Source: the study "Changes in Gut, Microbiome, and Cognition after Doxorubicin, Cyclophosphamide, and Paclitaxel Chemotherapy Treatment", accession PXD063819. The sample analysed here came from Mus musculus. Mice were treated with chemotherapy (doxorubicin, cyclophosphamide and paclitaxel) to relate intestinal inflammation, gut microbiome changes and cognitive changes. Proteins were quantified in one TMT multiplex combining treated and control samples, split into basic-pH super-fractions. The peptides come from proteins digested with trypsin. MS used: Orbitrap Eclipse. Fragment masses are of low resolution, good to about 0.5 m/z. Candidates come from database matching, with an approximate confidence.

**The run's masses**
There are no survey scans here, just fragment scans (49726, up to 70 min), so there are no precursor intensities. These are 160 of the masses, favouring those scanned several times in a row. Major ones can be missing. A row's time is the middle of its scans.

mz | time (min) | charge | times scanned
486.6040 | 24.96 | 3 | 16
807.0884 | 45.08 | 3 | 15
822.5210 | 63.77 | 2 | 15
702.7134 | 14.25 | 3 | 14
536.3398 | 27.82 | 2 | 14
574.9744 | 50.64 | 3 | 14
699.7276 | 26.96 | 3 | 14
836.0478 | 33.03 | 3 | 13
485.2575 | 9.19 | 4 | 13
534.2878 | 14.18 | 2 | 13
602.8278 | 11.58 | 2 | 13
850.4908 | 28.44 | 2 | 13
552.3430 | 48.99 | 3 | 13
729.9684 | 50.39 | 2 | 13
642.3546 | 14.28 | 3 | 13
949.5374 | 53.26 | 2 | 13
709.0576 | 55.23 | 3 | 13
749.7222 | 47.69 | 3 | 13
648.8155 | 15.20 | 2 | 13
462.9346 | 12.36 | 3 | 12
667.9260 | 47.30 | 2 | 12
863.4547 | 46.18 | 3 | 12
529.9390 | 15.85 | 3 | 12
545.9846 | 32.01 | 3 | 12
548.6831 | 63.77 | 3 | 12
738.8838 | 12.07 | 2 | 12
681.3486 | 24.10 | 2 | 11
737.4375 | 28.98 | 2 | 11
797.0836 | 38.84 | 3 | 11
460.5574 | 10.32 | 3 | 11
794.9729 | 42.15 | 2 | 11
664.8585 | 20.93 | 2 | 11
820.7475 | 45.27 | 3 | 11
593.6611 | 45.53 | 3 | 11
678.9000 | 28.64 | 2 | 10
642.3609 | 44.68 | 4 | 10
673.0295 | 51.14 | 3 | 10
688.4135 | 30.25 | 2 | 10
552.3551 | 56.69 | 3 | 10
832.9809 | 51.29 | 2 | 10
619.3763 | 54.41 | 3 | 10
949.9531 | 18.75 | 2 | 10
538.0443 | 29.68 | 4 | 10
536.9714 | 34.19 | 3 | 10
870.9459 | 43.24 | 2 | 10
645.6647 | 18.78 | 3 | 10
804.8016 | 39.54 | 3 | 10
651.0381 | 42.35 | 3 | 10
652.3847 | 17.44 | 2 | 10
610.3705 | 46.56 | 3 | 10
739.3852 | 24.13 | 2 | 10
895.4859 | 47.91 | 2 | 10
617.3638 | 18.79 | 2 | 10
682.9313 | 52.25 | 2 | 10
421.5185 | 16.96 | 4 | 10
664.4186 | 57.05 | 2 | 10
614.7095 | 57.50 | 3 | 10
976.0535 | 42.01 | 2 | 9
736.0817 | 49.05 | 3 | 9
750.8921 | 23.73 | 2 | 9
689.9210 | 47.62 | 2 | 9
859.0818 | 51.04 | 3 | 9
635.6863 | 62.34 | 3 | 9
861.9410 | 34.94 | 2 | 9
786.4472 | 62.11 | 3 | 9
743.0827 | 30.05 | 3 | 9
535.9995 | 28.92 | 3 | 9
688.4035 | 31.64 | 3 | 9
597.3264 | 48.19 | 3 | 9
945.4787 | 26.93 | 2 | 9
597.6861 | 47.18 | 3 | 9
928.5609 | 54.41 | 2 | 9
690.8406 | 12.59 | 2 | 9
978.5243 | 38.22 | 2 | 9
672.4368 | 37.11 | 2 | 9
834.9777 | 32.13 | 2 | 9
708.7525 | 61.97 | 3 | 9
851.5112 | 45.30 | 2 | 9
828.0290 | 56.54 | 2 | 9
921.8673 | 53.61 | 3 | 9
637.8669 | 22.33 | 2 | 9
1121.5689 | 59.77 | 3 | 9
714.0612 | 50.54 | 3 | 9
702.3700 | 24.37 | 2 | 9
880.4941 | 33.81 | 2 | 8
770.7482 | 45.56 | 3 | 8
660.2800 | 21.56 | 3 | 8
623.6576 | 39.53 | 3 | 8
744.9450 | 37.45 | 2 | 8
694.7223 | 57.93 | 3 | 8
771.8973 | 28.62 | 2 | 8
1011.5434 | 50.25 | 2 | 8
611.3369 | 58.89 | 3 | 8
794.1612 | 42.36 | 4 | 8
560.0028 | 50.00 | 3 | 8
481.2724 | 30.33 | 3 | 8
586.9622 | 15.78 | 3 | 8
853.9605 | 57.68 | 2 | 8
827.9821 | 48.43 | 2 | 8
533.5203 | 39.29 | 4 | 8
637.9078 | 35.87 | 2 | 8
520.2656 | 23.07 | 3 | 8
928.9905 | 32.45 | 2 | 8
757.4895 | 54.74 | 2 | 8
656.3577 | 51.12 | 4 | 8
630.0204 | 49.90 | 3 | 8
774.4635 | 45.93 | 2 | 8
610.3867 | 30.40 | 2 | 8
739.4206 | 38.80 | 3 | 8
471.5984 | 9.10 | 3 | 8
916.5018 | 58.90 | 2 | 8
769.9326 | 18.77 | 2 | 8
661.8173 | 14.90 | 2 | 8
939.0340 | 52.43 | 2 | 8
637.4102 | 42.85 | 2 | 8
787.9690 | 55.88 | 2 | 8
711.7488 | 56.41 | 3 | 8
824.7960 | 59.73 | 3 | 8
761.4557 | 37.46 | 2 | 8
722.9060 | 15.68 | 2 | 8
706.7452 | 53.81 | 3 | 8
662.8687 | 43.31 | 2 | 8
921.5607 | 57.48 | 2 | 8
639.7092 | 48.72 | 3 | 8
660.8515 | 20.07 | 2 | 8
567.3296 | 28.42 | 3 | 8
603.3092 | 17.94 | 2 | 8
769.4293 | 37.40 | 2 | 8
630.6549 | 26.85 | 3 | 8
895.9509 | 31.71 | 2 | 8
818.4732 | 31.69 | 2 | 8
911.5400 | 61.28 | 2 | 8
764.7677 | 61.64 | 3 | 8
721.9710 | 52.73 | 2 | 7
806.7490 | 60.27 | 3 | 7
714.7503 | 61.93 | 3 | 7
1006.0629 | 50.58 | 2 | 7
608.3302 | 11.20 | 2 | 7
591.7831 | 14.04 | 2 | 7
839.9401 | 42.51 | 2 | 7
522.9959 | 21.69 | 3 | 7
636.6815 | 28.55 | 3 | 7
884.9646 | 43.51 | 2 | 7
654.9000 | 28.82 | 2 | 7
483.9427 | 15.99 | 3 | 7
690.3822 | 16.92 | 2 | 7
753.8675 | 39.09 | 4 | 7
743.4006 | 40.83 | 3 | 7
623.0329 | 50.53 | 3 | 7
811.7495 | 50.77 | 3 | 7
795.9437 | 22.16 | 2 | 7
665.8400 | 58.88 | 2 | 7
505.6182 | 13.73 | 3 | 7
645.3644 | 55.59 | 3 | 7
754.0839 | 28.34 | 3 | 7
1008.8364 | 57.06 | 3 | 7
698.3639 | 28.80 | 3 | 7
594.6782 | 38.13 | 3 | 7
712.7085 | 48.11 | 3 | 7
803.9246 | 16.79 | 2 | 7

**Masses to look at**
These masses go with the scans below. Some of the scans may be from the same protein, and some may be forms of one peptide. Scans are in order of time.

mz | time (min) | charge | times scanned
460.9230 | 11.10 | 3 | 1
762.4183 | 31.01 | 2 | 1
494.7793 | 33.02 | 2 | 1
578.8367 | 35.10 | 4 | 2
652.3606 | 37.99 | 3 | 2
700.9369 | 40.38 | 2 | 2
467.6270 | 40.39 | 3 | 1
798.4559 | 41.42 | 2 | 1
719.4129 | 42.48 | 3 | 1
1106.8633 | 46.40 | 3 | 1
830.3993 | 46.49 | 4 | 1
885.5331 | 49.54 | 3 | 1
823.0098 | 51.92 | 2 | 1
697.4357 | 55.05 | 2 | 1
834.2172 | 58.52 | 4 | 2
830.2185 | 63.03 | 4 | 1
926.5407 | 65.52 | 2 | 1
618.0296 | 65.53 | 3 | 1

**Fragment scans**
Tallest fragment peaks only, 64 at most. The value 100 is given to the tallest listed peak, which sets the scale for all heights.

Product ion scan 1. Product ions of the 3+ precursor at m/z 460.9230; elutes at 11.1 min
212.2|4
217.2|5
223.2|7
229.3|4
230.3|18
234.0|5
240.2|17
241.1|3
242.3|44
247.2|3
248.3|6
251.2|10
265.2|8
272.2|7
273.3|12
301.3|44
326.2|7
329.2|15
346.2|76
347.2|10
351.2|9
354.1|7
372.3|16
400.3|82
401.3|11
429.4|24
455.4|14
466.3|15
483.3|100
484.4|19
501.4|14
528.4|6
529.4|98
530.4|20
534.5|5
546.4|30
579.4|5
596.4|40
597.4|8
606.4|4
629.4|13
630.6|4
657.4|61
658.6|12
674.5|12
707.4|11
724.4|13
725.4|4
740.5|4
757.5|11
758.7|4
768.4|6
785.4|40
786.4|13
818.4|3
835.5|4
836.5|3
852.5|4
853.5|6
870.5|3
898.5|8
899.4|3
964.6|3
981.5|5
Assigned peaks: 346.2 [y_3], 483.3 [y_4], 596.4 [y_5], 724.4 [y_6], 852.5 [y_7], 981.5 [y_8], 301.3 [b_1], 400.3 [b_2], 529.4 [b_3], 657.4 [b_4], 785.4 [b_5], 898.5 [b_6], 272.2 [y_2-17], 466.3 [y_4-17], 579.4 [y_5-17], 707.4 [y_6-17], 835.5 [y_7-17], 768.4 [b_5-17], 273.3 [a_1], 372.3 [a_2], 501.4 [a_3], 629.4 [a_4], 242.3 [y_6^3 or y_4^2], 329.2 [y_3-17 or b_4^2], 401.3 [b_2 M+1], 484.4 [y_4 M+1], 530.4 [b_3 M+1], 597.4 [y_5 M+1], 658.6 [b_4 M+1], 725.4 [y_6 M+1], 786.4 [b_5 M+1], 899.4 [b_6 M+1]
Best match: (tmt)-AVEQQLHGNR
Confidence: confident, 99%
Next best: none close
Protein: Protein mono-ADP-ribosyltransferase PARP4 (Parp4, E9PYK3)

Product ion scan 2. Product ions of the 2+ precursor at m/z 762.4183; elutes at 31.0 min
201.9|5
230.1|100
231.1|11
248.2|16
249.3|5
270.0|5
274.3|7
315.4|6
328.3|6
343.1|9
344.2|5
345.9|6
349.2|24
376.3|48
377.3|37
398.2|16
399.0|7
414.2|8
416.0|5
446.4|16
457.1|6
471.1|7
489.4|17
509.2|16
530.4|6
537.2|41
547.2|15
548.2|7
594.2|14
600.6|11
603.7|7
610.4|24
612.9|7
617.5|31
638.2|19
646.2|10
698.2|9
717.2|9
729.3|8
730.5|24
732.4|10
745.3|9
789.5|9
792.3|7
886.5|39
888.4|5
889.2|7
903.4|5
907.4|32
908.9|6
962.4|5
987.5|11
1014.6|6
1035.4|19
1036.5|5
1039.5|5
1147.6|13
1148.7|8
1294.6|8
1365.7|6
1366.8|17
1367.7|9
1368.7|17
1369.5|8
Assigned peaks: 376.3 [y_1], 489.4 [y_2], 617.5 [y_3], 732.4 [y_4], 789.5 [y_5], 886.5 [y_6], 987.5 [y_7], 1147.6 [y_8], 537.2 [b_2], 638.2 [b_3], 792.3 [b_5], 907.4 [b_6], 1035.4 [b_7], 349.2 [a_1], 509.2 [a_2], 610.4 [a_3], 1036.5 [b_7 M+1], 1148.7 [y_8 M+1]
Best match: (tmt)-FC(cam)TPGDQIK(tmt)
Confidence: confident, 99%
Next best: none close
Protein: Protein mono-ADP-ribosyltransferase PARP4 (Parp4, E9PYK3)

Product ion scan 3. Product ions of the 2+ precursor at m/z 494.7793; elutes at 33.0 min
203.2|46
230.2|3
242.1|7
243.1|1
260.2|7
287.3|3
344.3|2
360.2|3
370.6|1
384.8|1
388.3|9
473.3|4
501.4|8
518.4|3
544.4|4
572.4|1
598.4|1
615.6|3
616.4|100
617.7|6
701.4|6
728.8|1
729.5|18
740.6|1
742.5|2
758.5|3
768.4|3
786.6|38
Assigned peaks: 203.2 [y_2], 260.2 [y_3], 287.3 [b_1], 388.3 [b_2], 501.4 [b_3], 616.4 [b_4], 729.5 [b_5], 786.6 [b_6], 242.1 [y_3-18], 598.4 [b_4-18], 768.4 [b_6-18], 360.2 [a_2], 473.3 [a_3], 701.4 [a_5], 758.5 [a_6]
Best match: (tmt)-GTLDLGPS
Confidence: confident, 99%
Next best: none close
Protein: Fucose mutarotase (Fuom, Q8R2K1)

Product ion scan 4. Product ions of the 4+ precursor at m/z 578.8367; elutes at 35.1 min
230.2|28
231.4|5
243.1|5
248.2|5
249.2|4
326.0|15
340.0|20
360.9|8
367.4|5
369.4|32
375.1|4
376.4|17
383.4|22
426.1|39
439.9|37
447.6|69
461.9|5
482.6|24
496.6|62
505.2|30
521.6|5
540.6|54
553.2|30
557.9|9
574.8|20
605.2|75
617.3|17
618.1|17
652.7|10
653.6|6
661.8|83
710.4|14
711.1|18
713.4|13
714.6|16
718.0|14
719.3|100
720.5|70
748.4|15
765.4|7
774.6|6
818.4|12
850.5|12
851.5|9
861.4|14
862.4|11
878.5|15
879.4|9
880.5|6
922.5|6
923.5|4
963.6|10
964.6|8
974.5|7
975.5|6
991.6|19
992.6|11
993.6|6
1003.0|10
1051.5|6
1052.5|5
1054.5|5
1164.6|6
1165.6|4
Assigned peaks: 376.4 [y_1], 367.4 [y_2^2], 447.6 [y_3^2], 540.6 [y_5^2], 605.2 [y_6^2], 661.8 [y_7^2], 718.0 [y_8^2], 774.6 [y_9^2], 818.4 [y_10^2], 340.0 [b_3^2], 765.4 [b_4], 383.4 [b_4^2], 878.5 [b_5], 439.9 [b_5^2], 991.6 [b_6], 496.6 [b_6^2], 553.2 [b_7^2], 617.3 [b_8^2], 710.4 [b_10^2], 748.4 [b_4-17], 861.4 [b_5-17], 974.5 [b_6-17], 850.5 [a_5], 879.4 [b_5 M+1], 975.5 [b_6-17 M+1], 992.6 [b_6 M+1]
Best match: (tmt)-RYESLLLEADC(cam)K(tmt)K(tmt)
Confidence: confident, 99%
Next best: none close
Protein: Fucose mutarotase (Fuom, Q8R2K1)

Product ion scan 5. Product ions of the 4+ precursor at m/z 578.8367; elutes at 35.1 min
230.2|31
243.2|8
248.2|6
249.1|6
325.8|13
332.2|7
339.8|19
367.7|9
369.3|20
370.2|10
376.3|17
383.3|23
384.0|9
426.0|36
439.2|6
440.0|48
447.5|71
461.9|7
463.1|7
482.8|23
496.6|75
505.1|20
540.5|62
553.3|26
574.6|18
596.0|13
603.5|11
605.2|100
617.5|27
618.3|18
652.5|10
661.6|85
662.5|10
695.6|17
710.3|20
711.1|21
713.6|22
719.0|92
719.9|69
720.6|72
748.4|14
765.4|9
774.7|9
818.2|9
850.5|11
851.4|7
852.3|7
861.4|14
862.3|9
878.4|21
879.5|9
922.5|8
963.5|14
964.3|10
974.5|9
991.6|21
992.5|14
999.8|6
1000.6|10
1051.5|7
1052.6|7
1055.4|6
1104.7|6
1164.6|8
Same precursor as scan 4 and at about the same time. Shared peaks include that scan's b_10^2, y_1, y_3^2, y_5^2, y_6^2, y_7^2, y_9^2 and y_10^2.
Assigned peaks: 376.3 [y_1], 447.5 [y_3^2], 505.1 [y_4^2], 540.5 [y_5^2], 605.2 [y_6^2], 661.6 [y_7^2], 774.7 [y_9^2], 818.2 [y_10^2], 339.8 [b_3^2], 765.4 [b_4], 383.3 [b_4^2], 878.4 [b_5], 440.0 [b_5^2], 991.6 [b_6], 496.6 [b_6^2], 1104.7 [b_7], 553.3 [b_7^2], 617.5 [b_8^2], 710.3 [b_10^2], 596.0 [y_6-18^2], 748.4 [b_4-17], 850.5 [a_5], 574.6 [precursor-18^4], 879.5 [b_5 M+1], 992.5 [b_6 M+1]
Best match: (tmt)-RYESLLLEADC(cam)K(tmt)K(tmt)
Confidence: confident, 99%
Next best: none close
Protein: Fucose mutarotase (Fuom, Q8R2K1)

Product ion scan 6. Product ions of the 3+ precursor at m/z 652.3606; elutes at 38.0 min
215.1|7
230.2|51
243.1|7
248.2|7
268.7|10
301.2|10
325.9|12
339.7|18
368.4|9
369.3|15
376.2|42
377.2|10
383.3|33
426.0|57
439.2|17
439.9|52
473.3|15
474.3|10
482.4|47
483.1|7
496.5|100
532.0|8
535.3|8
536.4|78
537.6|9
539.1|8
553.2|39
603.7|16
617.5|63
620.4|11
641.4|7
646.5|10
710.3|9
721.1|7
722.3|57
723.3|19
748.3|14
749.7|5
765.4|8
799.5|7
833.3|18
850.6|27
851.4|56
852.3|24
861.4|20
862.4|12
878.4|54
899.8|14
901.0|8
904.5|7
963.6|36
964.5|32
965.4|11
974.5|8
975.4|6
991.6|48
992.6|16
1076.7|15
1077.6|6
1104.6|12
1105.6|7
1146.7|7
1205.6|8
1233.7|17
Against scan 4, this peptide measures about 357.26 Da lighter. Recurring here: scan 4's b_5, b_5^2, b_6, b_6^2, b_7^2, b_8^2, b_10^2 and y_1. Moved by the same mass, divided by the ion's charge: that scan's y_3^2 to 268.7 (y_2^2 here), y_7^2 to 483.1 (y_6^2 here), y_8^2 to 539.1 (y_7^2 here).
Assigned peaks: 376.2 [y_1], 536.4 [y_2], 268.7 [y_2^2], 722.3 [y_4], 851.4 [y_5], 483.1 [y_6^2], 539.1 [y_7^2], 339.7 [b_3^2], 765.4 [b_4], 383.3 [b_4^2], 878.4 [b_5], 439.9 [b_5^2], 991.6 [b_6], 496.5 [b_6^2], 1104.6 [b_7], 553.2 [b_7^2], 1233.7 [b_8], 617.5 [b_8^2], 710.3 [b_10^2], 833.3 [y_5-18], 861.4 [b_5-17], 974.5 [b_6-17], 646.5 [precursor-18^3], 377.2 [y_1 M+1], 537.6 [y_2 M+1], 723.3 [y_4 M+1], 852.3 [y_5 M+1], 862.4 [b_5-17 M+1], 975.4 [b_6-17 M+1], 992.6 [b_6 M+1], 1105.6 [b_7 M+1]
Best match: (tmt)-RYESLLLEADC(cam)K(tmt)
Confidence: confident, 99%
Next best: none close
Protein: Fucose mutarotase (Fuom, Q8R2K1)

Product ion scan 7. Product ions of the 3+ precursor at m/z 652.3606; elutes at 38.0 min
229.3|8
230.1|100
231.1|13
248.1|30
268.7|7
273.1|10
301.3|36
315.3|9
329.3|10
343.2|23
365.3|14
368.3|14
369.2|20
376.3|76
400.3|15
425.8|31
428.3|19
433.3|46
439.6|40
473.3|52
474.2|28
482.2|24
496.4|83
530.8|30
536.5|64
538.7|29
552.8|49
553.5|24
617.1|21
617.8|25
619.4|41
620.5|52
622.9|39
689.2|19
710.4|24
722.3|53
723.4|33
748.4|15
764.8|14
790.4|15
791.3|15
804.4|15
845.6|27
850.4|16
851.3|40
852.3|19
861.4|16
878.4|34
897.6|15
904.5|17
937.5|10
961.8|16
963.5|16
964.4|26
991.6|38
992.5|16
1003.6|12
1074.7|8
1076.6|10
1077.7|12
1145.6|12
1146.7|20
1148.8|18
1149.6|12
Same precursor as scan 6 and at about the same time. The peaks in common include that scan's b_6, b_6^2, b_7^2, b_10^2, y_1, y_2^2, y_4 and y_5.
Assigned peaks: 376.3 [y_1], 268.7 [y_2^2], 722.3 [y_4], 851.3 [y_5], 964.4 [y_6], 878.4 [b_5], 991.6 [b_6], 496.4 [b_6^2], 552.8 [b_7^2], 710.4 [b_10^2], 790.4 [b_11^2], 861.4 [b_5-17], 852.3 [y_5 M+1], 992.5 [b_6 M+1]
Best match: (tmt)-RYESLLLEADC(cam)K(tmt)
Confidence: confident, 99%
Next best: none close
Protein: Fucose mutarotase (Fuom, Q8R2K1)

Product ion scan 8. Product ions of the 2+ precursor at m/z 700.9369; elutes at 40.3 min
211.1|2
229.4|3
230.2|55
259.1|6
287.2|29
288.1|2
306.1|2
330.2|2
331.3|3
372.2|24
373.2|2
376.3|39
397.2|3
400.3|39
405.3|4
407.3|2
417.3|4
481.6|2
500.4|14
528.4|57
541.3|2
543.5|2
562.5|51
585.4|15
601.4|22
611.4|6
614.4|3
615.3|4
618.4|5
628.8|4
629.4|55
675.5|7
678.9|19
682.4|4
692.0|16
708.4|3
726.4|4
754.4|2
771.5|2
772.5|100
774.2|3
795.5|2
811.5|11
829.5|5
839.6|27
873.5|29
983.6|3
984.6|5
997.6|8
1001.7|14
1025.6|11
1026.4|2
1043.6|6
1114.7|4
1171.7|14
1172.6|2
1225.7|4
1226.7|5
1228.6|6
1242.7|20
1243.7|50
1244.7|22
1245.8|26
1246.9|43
Assigned peaks: 376.3 [y_1], 562.5 [y_2], 675.5 [y_3], 772.5 [y_4], 873.5 [y_5], 1001.7 [y_6], 1114.7 [y_7], 287.2 [b_1], 400.3 [b_2], 528.4 [b_3], 629.4 [b_4], 726.4 [b_5], 839.6 [b_6], 1025.6 [b_7], 983.6 [y_6-18], 984.6 [y_6-17], 611.4 [b_4-18], 708.4 [b_5-18], 259.1 [a_1], 372.2 [a_2], 500.4 [a_3], 601.4 [a_4], 811.5 [a_6], 997.6 [a_7], 692.0 [precursor-18^2]
Best match: (tmt)-GLQTPIWK(tmt)
Confidence: confident, 99%
Next best: none close
Protein: Fucose mutarotase (Fuom, Q8R2K1)

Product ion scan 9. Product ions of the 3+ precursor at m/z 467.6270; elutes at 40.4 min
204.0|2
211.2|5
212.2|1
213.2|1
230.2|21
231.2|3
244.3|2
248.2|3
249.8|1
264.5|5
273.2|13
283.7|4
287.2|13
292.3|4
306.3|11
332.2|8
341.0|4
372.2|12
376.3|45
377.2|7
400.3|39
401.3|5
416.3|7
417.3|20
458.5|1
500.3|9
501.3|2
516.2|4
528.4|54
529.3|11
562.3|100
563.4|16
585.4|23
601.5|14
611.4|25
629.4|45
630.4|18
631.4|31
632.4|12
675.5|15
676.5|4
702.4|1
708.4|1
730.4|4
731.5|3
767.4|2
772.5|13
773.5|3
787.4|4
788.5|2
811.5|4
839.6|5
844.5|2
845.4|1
Same neutral mass as scan 8, at another charge and at about the same time. The peaks in common include that scan's b_2, b_3, b_4, b_6, y_1, y_2, y_3 and y_4.
Assigned peaks: 376.3 [y_1], 562.3 [y_2], 675.5 [y_3], 772.5 [y_4], 287.2 [b_1], 400.3 [b_2], 528.4 [b_3], 629.4 [b_4], 839.6 [b_6], 611.4 [b_4-18], 306.3 [b_4-18^2], 372.2 [a_2], 500.3 [a_3], 377.2 [y_1 M+1], 401.3 [b_2 M+1], 529.3 [b_3 M+1], 563.4 [y_2 M+1], 630.4 [b_4 M+1], 676.5 [y_3 M+1], 773.5 [y_4 M+1]
Best match: (tmt)-GLQTPIWK(tmt)
Confidence: confident, 99%
Next best: none close
Protein: Fucose mutarotase (Fuom, Q8R2K1)

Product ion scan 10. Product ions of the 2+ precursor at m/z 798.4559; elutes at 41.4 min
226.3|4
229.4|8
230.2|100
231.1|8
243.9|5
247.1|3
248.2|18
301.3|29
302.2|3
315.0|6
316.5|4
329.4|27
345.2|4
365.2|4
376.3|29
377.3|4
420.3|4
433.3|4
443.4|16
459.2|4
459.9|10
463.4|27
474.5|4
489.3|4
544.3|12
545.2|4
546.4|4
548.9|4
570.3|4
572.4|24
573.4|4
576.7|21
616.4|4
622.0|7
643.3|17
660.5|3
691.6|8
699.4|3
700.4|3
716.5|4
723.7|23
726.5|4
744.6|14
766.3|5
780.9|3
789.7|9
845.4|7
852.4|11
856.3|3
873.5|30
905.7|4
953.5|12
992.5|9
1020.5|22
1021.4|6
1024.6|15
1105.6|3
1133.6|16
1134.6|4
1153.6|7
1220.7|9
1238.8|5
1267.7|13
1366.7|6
Assigned peaks: 376.3 [y_1], 463.4 [y_2], 576.7 [y_3], 723.7 [y_4], 852.4 [y_5], 953.5 [y_6], 1024.6 [y_7], 1153.6 [y_8], 1267.7 [y_9], 329.4 [b_1], 443.4 [b_2], 572.4 [b_3], 643.3 [b_4], 744.6 [b_5], 873.5 [b_6], 1020.5 [b_7], 1133.6 [b_8], 1220.7 [b_9], 726.5 [b_5-18], 856.3 [b_6-17], 301.3 [a_1], 544.3 [a_3], 716.5 [a_5], 845.4 [a_6], 992.5 [a_7], 1105.6 [a_8], 789.7 [precursor-18^2], 377.3 [y_1 M+1], 573.4 [b_3 M+1], 1021.4 [b_7 M+1], 1134.6 [b_8 M+1]
Best match: (tmt)-VNEATEFLSK(tmt)
Confidence: confident, 99%
Next best: none close
Protein: Protein mono-ADP-ribosyltransferase PARP4 (Parp4, E9PYK3)

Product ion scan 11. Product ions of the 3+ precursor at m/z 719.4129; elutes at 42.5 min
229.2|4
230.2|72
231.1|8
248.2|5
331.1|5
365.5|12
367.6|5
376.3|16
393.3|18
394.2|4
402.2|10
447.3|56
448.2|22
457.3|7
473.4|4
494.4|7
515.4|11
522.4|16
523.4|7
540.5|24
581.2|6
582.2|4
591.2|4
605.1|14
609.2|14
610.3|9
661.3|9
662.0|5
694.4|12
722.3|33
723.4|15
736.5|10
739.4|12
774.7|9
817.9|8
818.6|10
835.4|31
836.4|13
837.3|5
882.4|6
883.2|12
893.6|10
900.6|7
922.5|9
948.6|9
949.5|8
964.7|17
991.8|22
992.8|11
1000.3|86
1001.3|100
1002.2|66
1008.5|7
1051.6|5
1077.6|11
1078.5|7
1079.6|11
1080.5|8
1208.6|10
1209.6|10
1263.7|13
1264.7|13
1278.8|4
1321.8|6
Relative to scan 4, this peptide measures about 156.10 Da lighter. Recurring here: that scan's y_1, y_2^2, y_3^2, y_5^2, y_6^2 and y_9^2. Moved by the same mass: that scan's b_4 to 609.2 (b_3 here), b_5 to 722.3 (b_4 here), b_6 to 835.4 (b_5 here).
Assigned peaks: 376.3 [y_1], 367.6 [y_2^2], 893.6 [y_3], 447.3 [y_3^2], 1008.5 [y_4], 1079.6 [y_5], 540.5 [y_5^2], 1208.6 [y_6], 605.1 [y_6^2], 1321.8 [y_7], 661.3 [y_7^2], 774.7 [y_9^2], 817.9 [y_10^2], 393.3 [b_1], 522.4 [b_2], 609.2 [b_3], 722.3 [b_4], 835.4 [b_5], 948.6 [b_6], 1077.6 [b_7], 1263.7 [b_9], 591.2 [b_3-18], 494.4 [a_2], 581.2 [a_3], 694.4 [a_4], 394.2 [b_1 M+1], 523.4 [b_2 M+1], 723.4 [b_4 M+1], 836.4 [b_5 M+1], 1078.5 [b_7 M+1], 1080.5 [y_5 M+1], 1264.7 [b_9 M+1]
Best match: (tmt)-YESLLLEADC(cam)K(tmt)K(tmt)
Confidence: confident, 99%
Next best: none close
Protein: Fucose mutarotase (Fuom, Q8R2K1)

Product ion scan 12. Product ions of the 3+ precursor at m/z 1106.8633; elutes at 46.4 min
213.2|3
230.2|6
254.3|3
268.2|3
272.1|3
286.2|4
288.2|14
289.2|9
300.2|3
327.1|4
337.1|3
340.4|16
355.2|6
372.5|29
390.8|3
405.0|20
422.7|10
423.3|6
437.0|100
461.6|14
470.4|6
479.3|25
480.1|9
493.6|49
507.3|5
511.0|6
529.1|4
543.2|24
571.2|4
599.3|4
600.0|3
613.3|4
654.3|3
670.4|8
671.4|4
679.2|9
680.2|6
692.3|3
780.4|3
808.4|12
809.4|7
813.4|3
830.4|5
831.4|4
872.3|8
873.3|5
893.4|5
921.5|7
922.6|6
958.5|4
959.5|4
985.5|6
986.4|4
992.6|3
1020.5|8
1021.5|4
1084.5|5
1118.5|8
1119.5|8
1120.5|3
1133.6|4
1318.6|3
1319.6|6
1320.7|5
Assigned peaks: 288.2 [y_2], 613.3 [y_5], 670.4 [y_6], 830.4 [y_7], 958.5 [y_8], 1118.5 [y_9], 1318.6 [y_11], 571.2 [b_3], 286.2 [b_3^2], 372.5 [b_5^2], 872.3 [b_6], 437.0 [b_6^2], 985.5 [b_7], 493.6 [b_7^2], 1084.5 [b_8], 599.3 [b_9^2], 813.4 [y_7-17], 543.2 [b_8^2 or a_3], 671.4 [y_6 M+1], 831.4 [y_7 M+1], 873.3 [b_6 M+1], 986.4 [b_7 M+1]
Best match: (tmt)-M(ox)GHGDEIVLADANFPTSSIC(cam)QC(cam)GPVEIR
Confidence: confident, 99%
Next best: none close
Protein: Fucose mutarotase (Fuom, Q8R2K1)

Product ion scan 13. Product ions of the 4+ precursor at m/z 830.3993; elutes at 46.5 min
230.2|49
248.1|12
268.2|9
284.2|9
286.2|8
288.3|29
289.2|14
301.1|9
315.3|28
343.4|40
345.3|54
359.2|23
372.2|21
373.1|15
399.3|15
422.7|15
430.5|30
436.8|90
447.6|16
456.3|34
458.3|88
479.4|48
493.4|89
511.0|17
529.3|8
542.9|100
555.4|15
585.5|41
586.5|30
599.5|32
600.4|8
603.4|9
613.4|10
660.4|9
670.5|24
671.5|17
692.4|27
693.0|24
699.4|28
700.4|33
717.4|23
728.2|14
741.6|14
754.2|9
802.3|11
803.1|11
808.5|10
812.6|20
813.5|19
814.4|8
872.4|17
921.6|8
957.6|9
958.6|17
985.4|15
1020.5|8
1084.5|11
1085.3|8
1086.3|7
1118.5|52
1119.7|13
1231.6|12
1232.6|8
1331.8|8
The same neutral mass as scan 12, at another charge and at about the same time. Shared peaks include that scan's b_7^2, b_8, b_9^2, y_2, y_5, y_6, y_8 and y_9.
Assigned peaks: 288.3 [y_2], 613.4 [y_5], 670.5 [y_6], 958.6 [y_8], 1118.5 [y_9], 1231.6 [y_10], 802.3 [y_14^2], 286.2 [b_3^2], 372.2 [b_5^2], 872.4 [b_6], 436.8 [b_6^2], 985.4 [b_7], 493.4 [b_7^2], 1084.5 [b_8], 542.9 [b_8^2], 599.5 [b_9^2], 692.4 [b_11^2], 728.2 [b_12^2], 399.3 [y_3-18], 957.6 [b_16^2 or a_7], 1119.7 [y_9 M+1], 1232.6 [y_10 M+1]
Best match: (tmt)-M(ox)GHGDEIVLADANFPTSSIC(cam)QC(cam)GPVEIR
Confidence: confident, 99%
Next best: none close
Protein: Fucose mutarotase (Fuom, Q8R2K1)

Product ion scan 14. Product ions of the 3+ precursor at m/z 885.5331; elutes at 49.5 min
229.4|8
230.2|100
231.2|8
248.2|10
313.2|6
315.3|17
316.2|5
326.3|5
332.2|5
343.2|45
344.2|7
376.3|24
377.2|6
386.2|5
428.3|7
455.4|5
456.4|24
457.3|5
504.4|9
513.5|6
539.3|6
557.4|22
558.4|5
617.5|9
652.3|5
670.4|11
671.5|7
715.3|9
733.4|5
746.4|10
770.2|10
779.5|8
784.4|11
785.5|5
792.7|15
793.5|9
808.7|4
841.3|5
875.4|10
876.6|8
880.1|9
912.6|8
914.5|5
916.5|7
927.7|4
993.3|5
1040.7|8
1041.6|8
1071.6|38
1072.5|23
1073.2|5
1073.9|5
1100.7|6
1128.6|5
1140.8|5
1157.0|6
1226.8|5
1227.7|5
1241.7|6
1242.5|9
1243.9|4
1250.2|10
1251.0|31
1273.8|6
Assigned peaks: 376.3 [y_1], 504.4 [y_2], 617.5 [y_3], 746.4 [y_4], 875.4 [y_5], 1071.6 [y_7], 715.3 [y_8^2], 993.3 [y_12^2], 343.2 [b_1], 456.4 [b_2], 557.4 [b_3], 670.4 [b_4], 784.4 [b_5], 912.6 [b_6], 1040.7 [b_7], 1226.8 [b_8], 792.7 [b_9^2], 315.3 [a_1], 428.3 [a_2], 377.2 [y_1 M+1], 457.3 [b_2 M+1], 558.4 [b_3 M+1], 785.5 [b_5 M+1], 1072.5 [y_7 M+1], 1227.7 [b_8 M+1]
Best match: (tmt)-LITINQQWK(tmt)PVEELQK(tmt)
Confidence: confident, 99%
Next best: none close
Protein: Normal mucosa of esophagus-specific gene 1 protein (Nmes1, Q810Q5)

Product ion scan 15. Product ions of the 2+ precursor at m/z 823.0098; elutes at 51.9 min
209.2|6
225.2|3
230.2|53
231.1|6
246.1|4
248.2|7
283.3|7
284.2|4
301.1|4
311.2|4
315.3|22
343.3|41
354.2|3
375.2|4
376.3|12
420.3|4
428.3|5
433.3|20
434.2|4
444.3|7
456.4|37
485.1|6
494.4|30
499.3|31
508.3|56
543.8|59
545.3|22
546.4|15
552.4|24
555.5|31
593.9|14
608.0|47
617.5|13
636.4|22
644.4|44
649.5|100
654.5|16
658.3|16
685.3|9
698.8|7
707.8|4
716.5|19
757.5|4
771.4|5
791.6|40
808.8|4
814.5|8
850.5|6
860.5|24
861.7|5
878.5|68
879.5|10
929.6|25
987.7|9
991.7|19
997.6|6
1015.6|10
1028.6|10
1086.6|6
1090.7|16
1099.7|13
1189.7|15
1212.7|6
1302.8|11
Assigned peaks: 376.3 [y_1], 433.3 [y_2], 546.4 [y_3], 617.5 [y_4], 716.5 [y_5], 991.7 [y_7], 1090.7 [y_8], 1189.7 [y_9], 1302.8 [y_10], 343.3 [b_1], 456.4 [b_2], 555.5 [b_3], 654.5 [b_4], 929.6 [b_6], 1028.6 [b_7], 1099.7 [b_8], 1212.7 [b_9], 636.4 [b_4-18], 315.3 [a_1], 428.3 [a_2], 434.2 [y_2 M+1]
Best match: (tmt)-LLVVC(cam)DVALGK(tmt)
Confidence: confident, 99%
Next best: none close
Protein: Protein mono-ADP-ribosyltransferase PARP4 (Parp4, E9PYK3)

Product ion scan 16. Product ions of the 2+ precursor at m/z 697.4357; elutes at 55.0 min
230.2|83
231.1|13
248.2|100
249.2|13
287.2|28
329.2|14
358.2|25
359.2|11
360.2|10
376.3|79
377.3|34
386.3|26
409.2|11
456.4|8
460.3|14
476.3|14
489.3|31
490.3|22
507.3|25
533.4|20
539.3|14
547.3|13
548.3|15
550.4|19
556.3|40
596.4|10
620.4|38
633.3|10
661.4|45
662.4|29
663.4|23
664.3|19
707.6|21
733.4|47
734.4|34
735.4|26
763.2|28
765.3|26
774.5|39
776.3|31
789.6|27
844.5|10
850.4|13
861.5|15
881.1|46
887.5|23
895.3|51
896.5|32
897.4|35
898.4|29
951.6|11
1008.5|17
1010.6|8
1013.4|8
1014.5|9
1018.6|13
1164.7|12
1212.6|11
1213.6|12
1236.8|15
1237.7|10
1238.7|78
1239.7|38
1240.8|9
Assigned peaks: 376.3 [y_1], 507.3 [y_2], 620.4 [y_3], 733.4 [y_4], 861.5 [y_5], 1008.5 [y_6], 287.2 [b_1], 386.3 [b_2], 533.4 [b_3], 661.4 [b_4], 774.5 [b_5], 887.5 [b_6], 1018.6 [b_7], 489.3 [y_2-18], 844.5 [y_5-17], 358.2 [a_2 or y_1-18]
Best match: (tmt)-GVFQILMK(tmt)
Confidence: confident, 99%
Next best: none close
Protein: Normal mucosa of esophagus-specific gene 1 protein (Nmes1, Q810Q5)

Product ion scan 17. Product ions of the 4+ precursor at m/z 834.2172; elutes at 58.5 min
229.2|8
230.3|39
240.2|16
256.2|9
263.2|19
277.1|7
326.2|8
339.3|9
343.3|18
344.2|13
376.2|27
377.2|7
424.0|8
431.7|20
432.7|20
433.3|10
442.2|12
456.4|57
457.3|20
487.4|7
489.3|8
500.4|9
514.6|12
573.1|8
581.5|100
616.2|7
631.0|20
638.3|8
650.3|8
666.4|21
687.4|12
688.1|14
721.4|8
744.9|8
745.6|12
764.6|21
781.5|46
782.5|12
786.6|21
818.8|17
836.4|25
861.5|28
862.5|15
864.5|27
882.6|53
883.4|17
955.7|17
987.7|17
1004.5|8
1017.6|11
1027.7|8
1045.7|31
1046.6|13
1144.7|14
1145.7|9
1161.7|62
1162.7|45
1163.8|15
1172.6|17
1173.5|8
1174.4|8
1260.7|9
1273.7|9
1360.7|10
Assigned peaks: 376.2 [y_1], 489.3 [y_4^2], 1161.7 [y_6], 581.5 [y_6^2], 1260.7 [y_7], 631.0 [y_7^2], 744.9 [y_9^2], 987.7 [y_14^2], 343.3 [b_1], 456.4 [b_2], 277.1 [b_3^2], 666.4 [b_4], 781.5 [b_5], 882.6 [b_6], 1045.7 [b_7], 1144.7 [b_8], 1273.7 [b_9], 1360.7 [b_10], 487.4 [y_2-18], 864.5 [b_6-18], 1027.7 [b_7-18], 1017.6 [a_7], 377.2 [y_1 M+1], 457.3 [b_2 M+1], 782.5 [b_5 M+1], 883.4 [b_6 M+1], 1145.7 [b_8 M+1], 1162.7 [y_6 M+1]
Best match: (tmt)-LLPLDTYVESPAAVM(ox)DLVPSDK(tmt)EK(tmt)
Confidence: confident, 99%
Next best: none close
Protein: Fucose mutarotase (Fuom, Q8R2K1)

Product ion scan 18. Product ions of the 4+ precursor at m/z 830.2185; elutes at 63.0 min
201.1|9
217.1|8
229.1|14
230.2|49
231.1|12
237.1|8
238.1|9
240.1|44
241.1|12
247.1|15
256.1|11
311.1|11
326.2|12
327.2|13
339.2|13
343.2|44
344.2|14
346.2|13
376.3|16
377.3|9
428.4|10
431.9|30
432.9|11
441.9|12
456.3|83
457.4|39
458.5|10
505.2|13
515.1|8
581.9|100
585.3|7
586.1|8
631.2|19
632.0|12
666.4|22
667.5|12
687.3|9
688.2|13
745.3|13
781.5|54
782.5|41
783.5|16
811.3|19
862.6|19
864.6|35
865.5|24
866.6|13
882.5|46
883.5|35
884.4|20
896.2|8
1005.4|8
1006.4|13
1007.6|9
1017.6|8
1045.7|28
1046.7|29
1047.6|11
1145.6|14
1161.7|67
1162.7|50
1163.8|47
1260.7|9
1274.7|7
Relative to scan 17, this peptide measures about 15.99 Da lighter. Shared peaks include scan 17's b_2, b_4, b_5, b_6, b_7, y_1, y_6 and y_7.
Assigned peaks: 376.3 [y_1], 505.2 [y_2], 862.6 [y_3], 431.9 [y_3^2], 1161.7 [y_6], 1260.7 [y_7], 343.2 [b_1], 456.3 [b_2], 666.4 [b_4], 781.5 [b_5], 882.5 [b_6], 1045.7 [b_7], 1046.7 [y_5-18], 864.6 [b_6-18], 428.4 [a_2], 1017.6 [a_7], 667.5 [b_4 M+1], 865.5 [b_6-18 M+1], 1162.7 [y_6 M+1]
Best match: (tmt)-LLPLDTYVESPAAVMDLVPSDK(tmt)EK(tmt)
Confidence: confident, 99%
Next best: none close
Protein: Fucose mutarotase (Fuom, Q8R2K1)

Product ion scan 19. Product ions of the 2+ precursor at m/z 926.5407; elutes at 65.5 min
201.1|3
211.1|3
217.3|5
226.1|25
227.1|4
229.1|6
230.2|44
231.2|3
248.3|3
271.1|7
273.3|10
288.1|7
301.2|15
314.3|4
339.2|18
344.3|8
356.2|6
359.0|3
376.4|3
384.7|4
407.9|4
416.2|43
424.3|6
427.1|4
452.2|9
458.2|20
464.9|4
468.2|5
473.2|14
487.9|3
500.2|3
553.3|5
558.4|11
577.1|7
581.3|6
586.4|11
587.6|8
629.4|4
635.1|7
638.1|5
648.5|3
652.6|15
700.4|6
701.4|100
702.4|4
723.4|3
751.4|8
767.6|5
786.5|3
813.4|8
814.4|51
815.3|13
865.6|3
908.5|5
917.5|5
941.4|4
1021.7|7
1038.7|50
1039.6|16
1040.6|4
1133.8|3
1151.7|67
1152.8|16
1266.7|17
Assigned peaks: 288.1 [y_2], 458.2 [y_4], 700.4 [y_6], 813.4 [y_7], 1038.7 [y_9], 1151.7 [y_10], 1266.7 [y_11], 301.2 [b_1], 416.2 [b_2], 473.2 [b_3], 586.4 [b_4], 701.4 [b_5], 814.4 [b_6], 271.1 [y_2-17], 1133.8 [y_10-18], 273.3 [a_1], 558.4 [a_4], 786.5 [a_6], 917.5 [precursor-18^2], 702.4 [b_5 M+1], 815.3 [b_6 M+1]
Best match: (tmt)-ADGLDIPQLLEAVLR
Confidence: confident, 99%
Next best: none close
Protein: Fucose mutarotase (Fuom, Q8R2K1)

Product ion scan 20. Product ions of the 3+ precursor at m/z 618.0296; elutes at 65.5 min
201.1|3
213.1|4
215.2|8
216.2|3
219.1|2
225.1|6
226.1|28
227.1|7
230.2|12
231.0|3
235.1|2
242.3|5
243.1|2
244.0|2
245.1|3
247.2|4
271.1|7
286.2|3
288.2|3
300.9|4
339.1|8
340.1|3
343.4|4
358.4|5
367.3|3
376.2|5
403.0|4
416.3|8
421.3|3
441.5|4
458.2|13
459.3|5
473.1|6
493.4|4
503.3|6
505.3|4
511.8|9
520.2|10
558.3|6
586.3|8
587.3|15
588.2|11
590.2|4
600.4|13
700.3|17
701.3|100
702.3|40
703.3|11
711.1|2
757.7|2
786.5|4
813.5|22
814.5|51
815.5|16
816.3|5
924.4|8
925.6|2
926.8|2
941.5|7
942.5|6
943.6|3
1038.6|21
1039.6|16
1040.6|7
Same neutral mass as scan 19, in a different charge state and at about the same time. The peaks in common include that scan's b_4, b_5, b_6, y_2, y_4, y_6, y_7 and y_9.
Assigned peaks: 288.2 [y_2], 458.2 [y_4], 587.3 [y_5], 700.3 [y_6], 813.5 [y_7], 941.5 [y_8], 1038.6 [y_9], 416.3 [b_2], 586.3 [b_4], 701.3 [b_5], 814.5 [b_6], 271.1 [y_2-17], 558.3 [a_4], 520.2 [b_8^2 or y_9^2], 459.3 [y_4 M+1], 702.3 [b_5 M+1], 815.5 [b_6 M+1]
Best match: (tmt)-ADGLDIPQLLEAVLR
Confidence: confident, 99%
Next best: none close
Protein: Fucose mutarotase (Fuom, Q8R2K1)

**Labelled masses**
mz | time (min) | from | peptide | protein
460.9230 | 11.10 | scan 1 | (tmt)-AVEQQLHGNR | Parp4
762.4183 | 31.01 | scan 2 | (tmt)-FC(cam)TPGDQIK(tmt) | Parp4
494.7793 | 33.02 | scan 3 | (tmt)-GTLDLGPS | Fuom
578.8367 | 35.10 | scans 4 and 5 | (tmt)-RYESLLLEADC(cam)K(tmt)K(tmt) | Fuom
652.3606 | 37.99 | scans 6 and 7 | (tmt)-RYESLLLEADC(cam)K(tmt) | Fuom
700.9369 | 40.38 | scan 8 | (tmt)-GLQTPIWK(tmt) | Fuom
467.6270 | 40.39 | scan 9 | (tmt)-GLQTPIWK(tmt) | Fuom
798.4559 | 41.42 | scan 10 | (tmt)-VNEATEFLSK(tmt) | Parp4
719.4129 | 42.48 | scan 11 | (tmt)-YESLLLEADC(cam)K(tmt)K(tmt) | Fuom
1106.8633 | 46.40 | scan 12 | (tmt)-M(ox)GHGDEIVLADANFPTSSIC(cam)QC(cam)GPVEIR | Fuom
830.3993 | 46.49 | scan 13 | (tmt)-M(ox)GHGDEIVLADANFPTSSIC(cam)QC(cam)GPVEIR | Fuom
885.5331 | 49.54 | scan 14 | (tmt)-LITINQQWK(tmt)PVEELQK(tmt) | Nmes1
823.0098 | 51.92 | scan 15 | (tmt)-LLVVC(cam)DVALGK(tmt) | Parp4
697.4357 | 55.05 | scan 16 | (tmt)-GVFQILMK(tmt) | Nmes1
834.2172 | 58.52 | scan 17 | (tmt)-LLPLDTYVESPAAVM(ox)DLVPSDK(tmt)EK(tmt) | Fuom
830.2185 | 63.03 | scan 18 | (tmt)-LLPLDTYVESPAAVMDLVPSDK(tmt)EK(tmt) | Fuom
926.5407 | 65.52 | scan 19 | (tmt)-ADGLDIPQLLEAVLR | Fuom
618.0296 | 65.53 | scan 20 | (tmt)-ADGLDIPQLLEAVLR | Fuom

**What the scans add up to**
- Scans 1, 2, 10 and 15: 4 peptides of Protein mono-ADP-ribosyltransferase PARP4 (Parp4, E9PYK3). These scans cover residues 413-422, 492-502, 557-565 and 1303-1312 of its 1969 residues.
- Scans 3, 4, 5, 6, 7, 8, 9, 11, 12, 13, 17, 18, 19 and 20: 8 peptides of Fucose mutarotase (Fuom, Q8R2K1). These scans cover residues 22-109 and 146-153 of its 153 residues.
- Scans 14 and 16: 2 peptides of Normal mucosa of esophagus-specific gene 1 protein (Nmes1, Q810Q5). These scans cover residues 2-9 and 62-77 of its 83 residues.